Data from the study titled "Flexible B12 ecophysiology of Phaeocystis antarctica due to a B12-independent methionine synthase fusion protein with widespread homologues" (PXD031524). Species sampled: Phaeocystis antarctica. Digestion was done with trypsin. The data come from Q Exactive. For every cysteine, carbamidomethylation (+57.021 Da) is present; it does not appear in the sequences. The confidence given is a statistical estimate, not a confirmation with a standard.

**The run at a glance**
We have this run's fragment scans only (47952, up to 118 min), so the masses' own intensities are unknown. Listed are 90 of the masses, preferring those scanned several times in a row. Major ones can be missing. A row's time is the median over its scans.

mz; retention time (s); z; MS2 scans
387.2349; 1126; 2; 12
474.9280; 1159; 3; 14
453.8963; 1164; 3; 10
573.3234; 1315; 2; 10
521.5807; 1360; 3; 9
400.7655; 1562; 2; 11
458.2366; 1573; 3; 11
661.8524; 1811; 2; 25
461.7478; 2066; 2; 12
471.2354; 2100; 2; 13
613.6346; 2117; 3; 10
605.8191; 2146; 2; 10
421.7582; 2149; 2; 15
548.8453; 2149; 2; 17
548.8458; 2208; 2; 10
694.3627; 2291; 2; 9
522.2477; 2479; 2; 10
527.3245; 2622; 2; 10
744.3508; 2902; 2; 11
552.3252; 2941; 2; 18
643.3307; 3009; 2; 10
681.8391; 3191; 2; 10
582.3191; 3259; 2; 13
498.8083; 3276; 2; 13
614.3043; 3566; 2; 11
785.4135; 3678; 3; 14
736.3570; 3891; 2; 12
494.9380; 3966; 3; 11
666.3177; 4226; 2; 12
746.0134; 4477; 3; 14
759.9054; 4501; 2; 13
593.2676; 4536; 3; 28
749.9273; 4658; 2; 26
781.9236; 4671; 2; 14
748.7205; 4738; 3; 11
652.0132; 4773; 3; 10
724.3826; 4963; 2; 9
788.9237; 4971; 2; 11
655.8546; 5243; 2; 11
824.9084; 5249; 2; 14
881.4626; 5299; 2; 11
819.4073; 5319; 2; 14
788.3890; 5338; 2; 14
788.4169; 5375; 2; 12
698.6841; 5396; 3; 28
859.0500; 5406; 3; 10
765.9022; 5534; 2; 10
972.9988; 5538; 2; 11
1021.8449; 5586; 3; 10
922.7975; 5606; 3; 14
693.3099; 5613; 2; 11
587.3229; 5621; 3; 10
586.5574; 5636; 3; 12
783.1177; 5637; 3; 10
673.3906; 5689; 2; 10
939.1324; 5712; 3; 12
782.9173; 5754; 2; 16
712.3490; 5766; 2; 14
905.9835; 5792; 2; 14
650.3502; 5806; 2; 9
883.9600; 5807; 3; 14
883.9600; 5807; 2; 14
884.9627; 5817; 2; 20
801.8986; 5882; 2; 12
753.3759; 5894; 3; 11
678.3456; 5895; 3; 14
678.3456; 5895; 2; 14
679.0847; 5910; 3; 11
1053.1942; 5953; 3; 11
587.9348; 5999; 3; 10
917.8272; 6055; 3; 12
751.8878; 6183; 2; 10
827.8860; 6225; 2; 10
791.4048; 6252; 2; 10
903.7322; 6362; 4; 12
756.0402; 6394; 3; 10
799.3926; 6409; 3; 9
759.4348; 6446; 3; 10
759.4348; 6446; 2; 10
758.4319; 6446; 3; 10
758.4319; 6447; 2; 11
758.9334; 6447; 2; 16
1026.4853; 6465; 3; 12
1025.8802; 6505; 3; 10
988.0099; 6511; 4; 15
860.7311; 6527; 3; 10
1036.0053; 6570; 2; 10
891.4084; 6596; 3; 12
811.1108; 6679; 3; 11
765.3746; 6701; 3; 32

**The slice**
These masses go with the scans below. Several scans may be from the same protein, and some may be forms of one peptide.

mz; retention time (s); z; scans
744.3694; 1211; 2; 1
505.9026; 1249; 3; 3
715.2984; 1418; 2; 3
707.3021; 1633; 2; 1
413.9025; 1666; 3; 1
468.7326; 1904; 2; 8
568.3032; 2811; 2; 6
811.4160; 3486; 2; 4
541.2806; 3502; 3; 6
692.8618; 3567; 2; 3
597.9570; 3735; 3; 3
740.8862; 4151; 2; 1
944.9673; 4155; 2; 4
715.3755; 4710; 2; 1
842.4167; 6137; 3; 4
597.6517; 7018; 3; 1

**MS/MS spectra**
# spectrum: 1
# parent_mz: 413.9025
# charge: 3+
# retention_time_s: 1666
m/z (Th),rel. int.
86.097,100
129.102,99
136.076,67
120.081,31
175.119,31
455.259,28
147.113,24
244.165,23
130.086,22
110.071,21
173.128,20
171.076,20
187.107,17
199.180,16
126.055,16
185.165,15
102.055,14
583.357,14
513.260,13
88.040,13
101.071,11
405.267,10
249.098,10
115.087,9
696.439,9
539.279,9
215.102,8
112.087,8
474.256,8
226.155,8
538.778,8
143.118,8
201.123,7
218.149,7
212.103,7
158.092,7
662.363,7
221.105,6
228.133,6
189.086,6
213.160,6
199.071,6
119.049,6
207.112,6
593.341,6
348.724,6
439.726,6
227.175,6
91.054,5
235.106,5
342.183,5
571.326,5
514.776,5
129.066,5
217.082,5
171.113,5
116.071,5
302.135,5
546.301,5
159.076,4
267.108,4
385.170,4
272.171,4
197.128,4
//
Identified fragments:
147.11 y1
244.17 y2
455.26 y4
228.13 y4++
583.36 y5
696.44 y6
348.72 y6++
405.27 y7++
217.08 b2
129.10 y1-H2O
130.09 y1-NH3
226.16 y2-H2O
199.07 b2-H2O
102.06 a1
189.09 a2
302.14 internal SDV
86.10 imm(L/I)
88.04 imm(D)
Peptide call: ESDVLLKPNPK [confident, 99%]

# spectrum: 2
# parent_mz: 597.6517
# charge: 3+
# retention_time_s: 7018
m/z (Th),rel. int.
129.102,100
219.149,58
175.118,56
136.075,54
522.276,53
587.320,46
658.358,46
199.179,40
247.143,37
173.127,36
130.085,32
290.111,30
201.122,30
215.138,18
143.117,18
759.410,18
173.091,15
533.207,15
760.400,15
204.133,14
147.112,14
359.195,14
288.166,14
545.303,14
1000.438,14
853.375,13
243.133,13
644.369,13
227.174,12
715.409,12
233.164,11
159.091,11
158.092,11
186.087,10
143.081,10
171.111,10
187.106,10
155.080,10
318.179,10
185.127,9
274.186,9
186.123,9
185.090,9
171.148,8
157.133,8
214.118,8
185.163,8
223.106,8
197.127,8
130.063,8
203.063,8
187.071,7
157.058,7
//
Identified fragments:
175.12 y1
274.19 y2
587.32 y5
658.36 y6
759.41 y7
545.30 b5
644.37 b6
715.41 b7
158.09 y1-NH3
318.18 internal AFV
Peptide call: KPTAFVADTTTANAQVR [confident, 99%]

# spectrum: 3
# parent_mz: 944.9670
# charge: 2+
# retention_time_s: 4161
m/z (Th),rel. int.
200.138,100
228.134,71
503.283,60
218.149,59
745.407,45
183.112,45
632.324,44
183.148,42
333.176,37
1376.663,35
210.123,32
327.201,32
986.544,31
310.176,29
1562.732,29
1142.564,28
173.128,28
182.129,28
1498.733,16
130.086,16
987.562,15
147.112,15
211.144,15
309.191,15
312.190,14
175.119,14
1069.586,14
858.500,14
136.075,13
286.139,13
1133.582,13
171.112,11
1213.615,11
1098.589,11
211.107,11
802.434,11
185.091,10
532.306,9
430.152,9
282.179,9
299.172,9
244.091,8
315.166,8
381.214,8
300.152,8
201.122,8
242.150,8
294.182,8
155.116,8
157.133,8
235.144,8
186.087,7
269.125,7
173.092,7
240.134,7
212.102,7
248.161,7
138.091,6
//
Identified fragments:
147.11 y1
218.15 y2
333.18 y3
503.28 y5
632.32 y6
745.41 y7
986.54 y10
1133.58 y11
1376.66 y13
1562.73 y15
228.13 b2
327.20 b3
130.09 y1-NH3
201.12 y2-NH3
315.17 y3-H2O
1069.59 y11-CH4SO
1498.73 y15-CH4SO
210.12 b2-H2O
211.11 b2-NH3
309.19 b3-H2O
310.18 b3-NH3
381.21 b4-NH3
200.14 a2
171.11 internal VA
242.15 internal GAL
244.09 internal NE
286.14 internal VAD
Peptide call: QVVADNEM(+15.99)GALLEGLDAK [confident, 99%]

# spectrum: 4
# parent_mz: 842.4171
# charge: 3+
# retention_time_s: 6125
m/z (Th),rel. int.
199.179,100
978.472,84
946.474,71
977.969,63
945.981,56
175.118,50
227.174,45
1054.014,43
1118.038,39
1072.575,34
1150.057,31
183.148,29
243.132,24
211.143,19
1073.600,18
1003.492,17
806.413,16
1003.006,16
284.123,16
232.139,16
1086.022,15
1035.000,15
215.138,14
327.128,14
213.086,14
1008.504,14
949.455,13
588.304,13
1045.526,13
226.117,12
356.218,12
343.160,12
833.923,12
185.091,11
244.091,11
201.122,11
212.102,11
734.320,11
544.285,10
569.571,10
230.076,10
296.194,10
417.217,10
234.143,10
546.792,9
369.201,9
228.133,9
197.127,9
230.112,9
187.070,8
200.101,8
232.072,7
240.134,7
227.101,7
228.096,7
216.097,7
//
Identified fragments:
175.12 y1
232.14 y2
417.22 y4
806.41 y7
1008.50 y9
977.97 y17++
1035.00 y18++
227.17 b2
356.22 b3
199.18 a2
978.47 y17++ isotope
Peptide call: LLETNPNAFRDM(+15.99)VTTFLEANGR [fairly confident, 90%]

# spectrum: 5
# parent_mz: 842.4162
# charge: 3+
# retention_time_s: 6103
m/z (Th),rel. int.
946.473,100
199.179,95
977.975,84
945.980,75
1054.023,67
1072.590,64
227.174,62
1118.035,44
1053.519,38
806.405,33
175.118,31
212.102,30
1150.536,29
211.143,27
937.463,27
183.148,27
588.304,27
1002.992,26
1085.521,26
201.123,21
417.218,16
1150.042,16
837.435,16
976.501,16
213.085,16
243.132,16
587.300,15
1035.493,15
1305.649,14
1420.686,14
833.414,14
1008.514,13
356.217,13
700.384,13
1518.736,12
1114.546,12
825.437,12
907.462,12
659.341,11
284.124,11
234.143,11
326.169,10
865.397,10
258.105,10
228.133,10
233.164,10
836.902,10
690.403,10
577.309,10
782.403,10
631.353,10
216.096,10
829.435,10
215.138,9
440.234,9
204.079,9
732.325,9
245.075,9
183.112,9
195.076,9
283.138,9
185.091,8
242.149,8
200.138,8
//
Same precursor as scan 4 and at about the same time. The peaks in common include that scan's b2, b3, y1, y4, y7, y9 and y17++.
Identified fragments:
175.12 y1
417.22 y4
659.34 y6
806.41 y7
907.46 y8
1008.51 y9
836.90 y14++
977.98 y17++
1085.52 y19++
1150.04 y20++
227.17 b2
356.22 b3
782.40 b7
1305.65 y12-CH4SO
945.98 y17-CH4SO++
1053.52 y19-CH4SO++
1118.04 y20-CH4SO++
199.18 a2
283.14 internal PNA
1054.02 y19-CH4SO++ isotope
1150.54 y20++ isotope
Peptide call: LLETNPNAFRDM(+15.99)VTTFLEANGR [confident, 99%]

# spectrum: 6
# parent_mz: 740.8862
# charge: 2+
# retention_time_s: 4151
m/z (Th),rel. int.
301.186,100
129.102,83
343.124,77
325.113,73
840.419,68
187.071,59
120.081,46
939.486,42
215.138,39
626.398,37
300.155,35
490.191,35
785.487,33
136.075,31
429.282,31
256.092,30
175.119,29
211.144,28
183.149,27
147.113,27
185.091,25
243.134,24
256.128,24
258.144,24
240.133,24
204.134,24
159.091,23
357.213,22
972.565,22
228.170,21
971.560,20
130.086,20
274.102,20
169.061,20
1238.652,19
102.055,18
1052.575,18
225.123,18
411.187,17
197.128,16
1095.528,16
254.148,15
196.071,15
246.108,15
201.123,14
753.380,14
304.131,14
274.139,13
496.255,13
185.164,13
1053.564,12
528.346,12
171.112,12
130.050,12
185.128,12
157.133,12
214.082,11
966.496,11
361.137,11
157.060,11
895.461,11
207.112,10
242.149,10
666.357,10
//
Identified fragments:
175.12 y1
666.36 y5
753.38 y6
840.42 y7
939.49 y8
1052.58 y9
243.13 b2
300.16 b3
225.12 b2-H2O
411.19 b4-H2O
102.06 a1
215.14 a2
256.13 internal VSS-H2O
274.14 internal VSS
136.08 imm(Y)
Peptide call: ELGELVSSYQSLR [confident, 99%]

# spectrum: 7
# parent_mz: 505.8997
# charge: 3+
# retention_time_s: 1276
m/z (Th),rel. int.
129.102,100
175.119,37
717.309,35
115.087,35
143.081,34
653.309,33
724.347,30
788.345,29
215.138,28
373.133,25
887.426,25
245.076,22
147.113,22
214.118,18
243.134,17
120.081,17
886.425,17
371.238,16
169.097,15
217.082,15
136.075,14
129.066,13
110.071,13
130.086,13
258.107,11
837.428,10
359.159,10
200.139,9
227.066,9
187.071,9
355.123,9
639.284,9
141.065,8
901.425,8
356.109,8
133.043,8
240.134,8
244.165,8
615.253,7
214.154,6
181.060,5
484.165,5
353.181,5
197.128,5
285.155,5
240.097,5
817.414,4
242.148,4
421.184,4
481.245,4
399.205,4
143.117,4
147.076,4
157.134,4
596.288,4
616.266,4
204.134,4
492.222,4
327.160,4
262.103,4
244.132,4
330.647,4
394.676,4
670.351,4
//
Identified fragments:
175.12 y1
399.21 y3
330.65 y6++
717.31 y7
359.16 y7++
788.35 y8
394.68 y8++
901.43 y9
243.13 b2
596.29 y6-CH4SO
653.31 y7-CH4SO
327.16 y7-CH4SO++
724.35 y8-CH4SO
837.43 y9-CH4SO
215.14 a2
242.15 internal LAG
355.12 internal DEQ-H2O
373.13 internal DEQ
110.07 imm(H)
Peptide call: IEDEQLAGGGM(+15.99)SHR [confident, 99%]

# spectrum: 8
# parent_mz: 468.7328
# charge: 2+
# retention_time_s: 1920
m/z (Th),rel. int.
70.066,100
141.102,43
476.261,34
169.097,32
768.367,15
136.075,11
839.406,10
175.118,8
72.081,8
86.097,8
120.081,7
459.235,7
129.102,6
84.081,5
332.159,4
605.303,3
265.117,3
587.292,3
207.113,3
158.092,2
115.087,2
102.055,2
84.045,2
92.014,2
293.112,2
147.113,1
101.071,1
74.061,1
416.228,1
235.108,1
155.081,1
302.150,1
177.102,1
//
Identified fragments: nothing assigned
Peptide call: none found

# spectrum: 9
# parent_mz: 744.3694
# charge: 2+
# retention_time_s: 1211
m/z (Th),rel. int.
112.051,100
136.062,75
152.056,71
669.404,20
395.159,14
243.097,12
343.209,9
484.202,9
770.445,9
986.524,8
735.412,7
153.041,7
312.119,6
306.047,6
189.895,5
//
Identified fragments:
343.21 y3
669.40 y6
770.45 y7
986.52 y9
243.10 b2
312.12 b3-H2O
484.20 b5-H2O
Peptide call: (+42.01)-AESTATDTPTKPAR [fairly confident, 90%]

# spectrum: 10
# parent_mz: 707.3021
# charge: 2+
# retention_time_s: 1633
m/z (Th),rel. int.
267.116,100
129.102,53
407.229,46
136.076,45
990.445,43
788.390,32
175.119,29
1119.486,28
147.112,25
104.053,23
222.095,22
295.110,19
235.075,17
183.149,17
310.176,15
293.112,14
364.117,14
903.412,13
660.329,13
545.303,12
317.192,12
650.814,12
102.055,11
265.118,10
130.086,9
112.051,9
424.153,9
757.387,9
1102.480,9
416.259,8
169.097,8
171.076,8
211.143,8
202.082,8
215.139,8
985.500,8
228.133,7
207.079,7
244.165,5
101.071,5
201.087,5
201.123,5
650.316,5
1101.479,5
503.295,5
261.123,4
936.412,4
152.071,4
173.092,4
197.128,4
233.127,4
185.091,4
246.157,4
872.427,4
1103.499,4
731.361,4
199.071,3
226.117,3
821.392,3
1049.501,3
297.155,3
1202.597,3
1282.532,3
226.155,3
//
Identified fragments:
175.12 y1
246.16 y2
317.19 y3
416.26 y4
545.30 y5
660.33 y6
731.36 y7
788.39 y8
903.41 y9
990.45 y10
1119.49 y11
295.11 b2
424.15 b3
1101.48 y11-H2O
267.12 a2
265.12 internal YE-CO
293.11 internal YE
102.06 imm(E)
104.05 imm(M)
136.08 imm(Y)
Peptide call: MYESDGADEVAAR [confident, 99%]

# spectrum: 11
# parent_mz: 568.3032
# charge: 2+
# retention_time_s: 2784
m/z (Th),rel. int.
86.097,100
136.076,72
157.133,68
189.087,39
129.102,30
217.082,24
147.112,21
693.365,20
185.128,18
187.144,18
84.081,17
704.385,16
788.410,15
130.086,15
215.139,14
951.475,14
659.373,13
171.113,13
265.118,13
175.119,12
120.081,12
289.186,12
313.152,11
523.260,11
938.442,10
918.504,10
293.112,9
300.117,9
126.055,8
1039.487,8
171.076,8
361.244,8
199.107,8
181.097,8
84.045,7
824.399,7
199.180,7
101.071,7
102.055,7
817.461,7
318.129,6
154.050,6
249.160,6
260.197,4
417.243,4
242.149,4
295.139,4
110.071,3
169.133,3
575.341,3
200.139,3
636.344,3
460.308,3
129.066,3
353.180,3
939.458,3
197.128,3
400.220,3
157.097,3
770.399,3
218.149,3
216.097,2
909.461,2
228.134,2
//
Identified fragments:
147.11 y1
260.20 y2
361.24 y3
460.31 y4
575.34 y5
704.39 y6
817.46 y7
918.50 y8
217.08 b2
318.13 b3
129.10 y1-H2O
130.09 y1-NH3
300.12 b3-H2O
189.09 a2
84.05 imm(E-H2O)
84.08 imm(K-NH3)
86.10 imm(L/I)
102.06 imm(E)
Peptide call: SETLEDVTLK isolated at M+1 [fairly confident, 90%]

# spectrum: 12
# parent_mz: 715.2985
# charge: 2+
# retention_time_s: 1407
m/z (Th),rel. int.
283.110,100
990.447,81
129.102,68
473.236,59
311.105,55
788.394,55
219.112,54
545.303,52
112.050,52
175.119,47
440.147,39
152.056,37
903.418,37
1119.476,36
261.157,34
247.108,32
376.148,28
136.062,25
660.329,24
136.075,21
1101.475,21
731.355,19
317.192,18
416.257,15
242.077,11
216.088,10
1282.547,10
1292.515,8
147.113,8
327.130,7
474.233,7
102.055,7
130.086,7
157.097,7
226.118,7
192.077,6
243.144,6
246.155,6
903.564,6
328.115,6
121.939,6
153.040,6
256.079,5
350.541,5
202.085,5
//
Against scan 10, the neutral mass is about 15.99 Da heavier. Recurring here: that scan's y3, y4, y5, y6, y8, y9, y10 and y11. Moved by the same mass: that scan's b2 to 311.11, b3 to 440.15.
Identified fragments:
175.12 y1
246.16 y2
317.19 y3
416.26 y4
545.30 y5
660.33 y6
788.39 y8
903.42 y9
990.45 y10
1119.48 y11
1282.55 y12
311.11 b2
440.15 b3
1101.48 y11-H2O
247.11 b2-CH4SO
376.15 b3-CH4SO
283.11 a2
102.06 imm(E)
136.08 imm(Y)
Peptide call: M(+15.99)YESDGADEVAAR [confident, 99%]

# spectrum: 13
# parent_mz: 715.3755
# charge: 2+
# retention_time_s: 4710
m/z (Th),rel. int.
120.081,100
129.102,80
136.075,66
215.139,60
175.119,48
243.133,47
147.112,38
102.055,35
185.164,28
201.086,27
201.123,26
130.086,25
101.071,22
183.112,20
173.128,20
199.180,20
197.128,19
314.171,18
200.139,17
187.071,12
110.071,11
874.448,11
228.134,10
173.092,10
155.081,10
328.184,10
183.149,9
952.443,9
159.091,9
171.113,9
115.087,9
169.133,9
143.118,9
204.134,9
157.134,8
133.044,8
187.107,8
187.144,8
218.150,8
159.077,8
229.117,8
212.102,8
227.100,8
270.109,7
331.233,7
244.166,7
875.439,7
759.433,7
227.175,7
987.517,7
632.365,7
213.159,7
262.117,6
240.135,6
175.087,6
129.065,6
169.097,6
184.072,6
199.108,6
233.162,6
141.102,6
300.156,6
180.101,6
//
Identified fragments:
147.11 y1
218.15 y2
331.23 y3
759.43 y7
874.45 y8
987.52 y9
243.13 b2
314.17 b3
129.10 y1-H2O
130.09 y1-NH3
200.14 y2-H2O
201.12 y2-NH3
215.14 a2
300.16 internal LDA
102.06 imm(E)
Peptide call: LEAEIDELDALAK [confident, 99%]

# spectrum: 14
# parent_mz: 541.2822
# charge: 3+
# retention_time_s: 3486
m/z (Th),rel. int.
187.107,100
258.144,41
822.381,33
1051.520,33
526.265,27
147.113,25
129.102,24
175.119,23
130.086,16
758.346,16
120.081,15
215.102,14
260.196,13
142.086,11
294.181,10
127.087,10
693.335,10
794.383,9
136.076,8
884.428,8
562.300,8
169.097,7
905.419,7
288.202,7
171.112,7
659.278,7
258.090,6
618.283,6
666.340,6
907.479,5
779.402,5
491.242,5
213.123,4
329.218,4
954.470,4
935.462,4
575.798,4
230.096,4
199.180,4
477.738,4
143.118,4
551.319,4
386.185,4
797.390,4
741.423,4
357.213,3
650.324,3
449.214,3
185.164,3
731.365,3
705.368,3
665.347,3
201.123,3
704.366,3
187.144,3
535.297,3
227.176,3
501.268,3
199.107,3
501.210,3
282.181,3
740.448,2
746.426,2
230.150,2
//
Identified fragments:
147.11 y1
294.18 y2
551.32 y5
666.34 y6
954.47 y8
477.74 y8++
1051.52 y9
526.27 y9++
575.80 y10++
704.37 y13++
215.10 b2
129.10 y1-H2O
130.09 y1-NH3
187.11 a2
143.12 internal GL-CO
171.11 internal GL
230.10 internal PC-CO
258.09 internal PC
258.14 internal SGL
357.21 internal VSGL
386.19 internal PCK
501.21 internal PCKD
659.28 internal PCKDSA
120.08 imm(F)
Peptide call: DVSGLVPCKDSAVFK [confident, 99%]

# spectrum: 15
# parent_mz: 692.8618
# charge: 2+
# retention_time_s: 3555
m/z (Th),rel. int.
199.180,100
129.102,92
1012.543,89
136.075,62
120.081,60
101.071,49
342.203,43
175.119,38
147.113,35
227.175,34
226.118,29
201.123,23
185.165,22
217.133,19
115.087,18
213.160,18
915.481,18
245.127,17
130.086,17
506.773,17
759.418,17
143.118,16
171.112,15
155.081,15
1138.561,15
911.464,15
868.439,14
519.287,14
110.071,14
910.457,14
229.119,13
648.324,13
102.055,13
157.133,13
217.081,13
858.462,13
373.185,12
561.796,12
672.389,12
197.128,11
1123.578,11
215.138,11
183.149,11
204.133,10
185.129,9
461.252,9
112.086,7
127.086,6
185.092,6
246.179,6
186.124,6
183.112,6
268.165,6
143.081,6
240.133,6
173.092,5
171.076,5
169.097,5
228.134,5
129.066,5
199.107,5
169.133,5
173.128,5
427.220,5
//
Identified fragments:
175.12 y1
519.29 y5
648.32 y6
858.46 y8
915.48 y9
1012.54 y10
506.77 y10++
245.13 b2
373.19 b3
1123.58 b11
561.80 y11-H2O++
217.13 a2
268.17 internal GPL
101.07 imm(Q)
102.06 imm(E)
112.09 imm(R-NH3)
120.08 imm(F)
Peptide call: FPQPGPLEGISSR [confident, 99%]

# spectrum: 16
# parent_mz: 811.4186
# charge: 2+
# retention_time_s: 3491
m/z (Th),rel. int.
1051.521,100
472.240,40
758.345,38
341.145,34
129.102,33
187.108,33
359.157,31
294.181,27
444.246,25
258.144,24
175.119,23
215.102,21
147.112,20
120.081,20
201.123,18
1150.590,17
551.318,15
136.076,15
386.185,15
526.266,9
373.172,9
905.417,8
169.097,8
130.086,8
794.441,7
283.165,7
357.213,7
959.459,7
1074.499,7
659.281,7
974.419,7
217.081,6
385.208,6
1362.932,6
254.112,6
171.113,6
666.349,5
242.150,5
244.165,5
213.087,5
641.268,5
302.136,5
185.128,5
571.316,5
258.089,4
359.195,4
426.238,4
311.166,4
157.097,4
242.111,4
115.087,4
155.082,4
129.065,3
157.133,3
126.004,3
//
Same neutral mass as scan 14, in a different charge state and at about the same time. The peaks in common include that scan's b2, y1, y2, y5, y6, y9 and y9++.
Identified fragments:
147.11 y1
294.18 y2
551.32 y5
666.35 y6
794.44 y7
1051.52 y9
526.27 y9++
1150.59 y10
215.10 b2
302.14 b3
359.16 b4
472.24 b5
129.10 y1-H2O
130.09 y1-NH3
341.15 b4-H2O
187.11 a2
444.25 a5
171.11 internal GL
258.09 internal PC
258.14 internal SGL
357.21 internal VSGL
373.17 internal DSAV
386.19 internal PCK
659.28 internal PCKDSA
120.08 imm(F)
Peptide call: DVSGLVPCKDSAVFK [confident, 99%]

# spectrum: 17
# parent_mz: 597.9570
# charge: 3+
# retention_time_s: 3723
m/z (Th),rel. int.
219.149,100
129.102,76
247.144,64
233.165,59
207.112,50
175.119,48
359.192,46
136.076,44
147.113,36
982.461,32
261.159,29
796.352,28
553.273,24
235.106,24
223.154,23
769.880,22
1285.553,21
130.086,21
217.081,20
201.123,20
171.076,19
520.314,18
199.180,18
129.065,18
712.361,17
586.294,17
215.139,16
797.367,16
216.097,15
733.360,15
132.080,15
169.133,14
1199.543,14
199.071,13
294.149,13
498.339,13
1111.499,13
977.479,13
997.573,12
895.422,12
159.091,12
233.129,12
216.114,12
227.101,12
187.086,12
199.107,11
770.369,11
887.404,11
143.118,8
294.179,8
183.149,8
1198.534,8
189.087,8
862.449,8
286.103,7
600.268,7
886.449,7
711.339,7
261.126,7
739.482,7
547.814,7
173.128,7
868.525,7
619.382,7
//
Identified fragments: nothing assigned
Peptide call: none found

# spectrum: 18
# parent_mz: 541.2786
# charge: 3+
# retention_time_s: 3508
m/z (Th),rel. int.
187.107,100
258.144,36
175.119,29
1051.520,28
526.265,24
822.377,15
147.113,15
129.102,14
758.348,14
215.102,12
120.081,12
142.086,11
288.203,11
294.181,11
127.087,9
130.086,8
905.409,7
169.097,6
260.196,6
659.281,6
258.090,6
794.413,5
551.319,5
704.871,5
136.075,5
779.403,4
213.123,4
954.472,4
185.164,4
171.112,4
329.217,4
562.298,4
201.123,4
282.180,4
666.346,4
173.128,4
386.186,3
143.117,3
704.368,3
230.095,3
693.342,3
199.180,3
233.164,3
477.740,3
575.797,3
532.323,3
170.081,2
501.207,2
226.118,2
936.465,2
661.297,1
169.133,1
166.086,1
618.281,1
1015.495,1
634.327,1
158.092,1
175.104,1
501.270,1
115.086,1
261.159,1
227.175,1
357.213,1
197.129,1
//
The same neutral mass as scan 16, in a different charge state and at about the same time. The peaks in common include scan 16's b2, y1, y2, y5, y6, y9 and y9++.
Identified fragments:
147.11 y1
294.18 y2
197.13 y3++
551.32 y5
666.35 y6
954.47 y8
477.74 y8++
1051.52 y9
526.27 y9++
575.80 y10++
704.37 y13++
215.10 b2
129.10 y1-H2O
130.09 y1-NH3
936.47 y8-H2O
187.11 a2
143.12 internal GL-CO
171.11 internal GL
230.10 internal PC-CO
258.09 internal PC
258.14 internal SGL
357.21 internal VSGL
386.19 internal PCK
659.28 internal PCKDSA
120.08 imm(F)
704.87 y13++ isotope
Peptide call: DVSGLVPCKDSAVFK [confident, 99%]

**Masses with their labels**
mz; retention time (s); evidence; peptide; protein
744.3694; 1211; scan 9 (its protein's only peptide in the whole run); (+42.01)-AESTATDTPTKPAR; Protein kinase domain-containing protein (A0A7S0EAN5) (rests on one peptide)
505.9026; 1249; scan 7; IEDEQLAGGGM(+15.99)SHR; 4-hydroxy-tetrahydrodipicolinate reductase (A0A7S0ER89)
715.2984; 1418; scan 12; M(+15.99)YESDGADEVAAR; 4-hydroxy-tetrahydrodipicolinate reductase (A0A7S0ER89)
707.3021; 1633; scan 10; MYESDGADEVAAR; 4-hydroxy-tetrahydrodipicolinate reductase (A0A7S0ER89)
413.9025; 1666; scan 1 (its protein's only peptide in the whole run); ESDVLLKPNPK; BSD domain-containing protein (A0A7S0ELI8) (rests on one peptide)
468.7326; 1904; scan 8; not assigned; -
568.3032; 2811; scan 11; SETLEDVTLK isolated at M+1; CobN/magnesium chelatase domain-containing protein (A0A7S0F2E2)
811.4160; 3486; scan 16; DVSGLVPCKDSAVFK; psaF
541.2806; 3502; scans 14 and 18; DVSGLVPCKDSAVFK; psaF
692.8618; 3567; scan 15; FPQPGPLEGISSR; ABC transporter domain-containing protein (A0A7S0E382)
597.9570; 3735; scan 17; not assigned; -
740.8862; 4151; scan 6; ELGELVSSYQSLR; CobN/magnesium chelatase domain-containing protein (A0A7S0F2E2)
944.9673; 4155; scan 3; QVVADNEM(+15.99)GALLEGLDAK; CobN/magnesium chelatase domain-containing protein (A0A7S0F2E2)
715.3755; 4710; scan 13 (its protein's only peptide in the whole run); LEAEIDELDALAK; KIF-binding protein (A0A7S0HPI2) (rests on one peptide)
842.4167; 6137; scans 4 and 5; LLETNPNAFRDM(+15.99)VTTFLEANGR; CobN/magnesium chelatase domain-containing protein (A0A7S0F2E2)
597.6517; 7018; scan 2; KPTAFVADTTTANAQVR; CobN/magnesium chelatase domain-containing protein (A0A7S0F2E2)

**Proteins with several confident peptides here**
- Scans 2, 3, 4, 5, 6 and 11: 5 peptides of CobN/magnesium chelatase domain-containing protein (PANT1444_LOCUS16358, A0A7S0F2E2). These scans cover residues 60-72, 187-196, 269-286, 564-580 and 653-674 of its 691 residues.
- Scans 7, 10 and 12: 2 peptides of 4-hydroxy-tetrahydrodipicolinate reductase (PANT1444_LOCUS11339, A0A7S0ER89). These scans cover residues 83-95 and 226-239 of its 315 residues.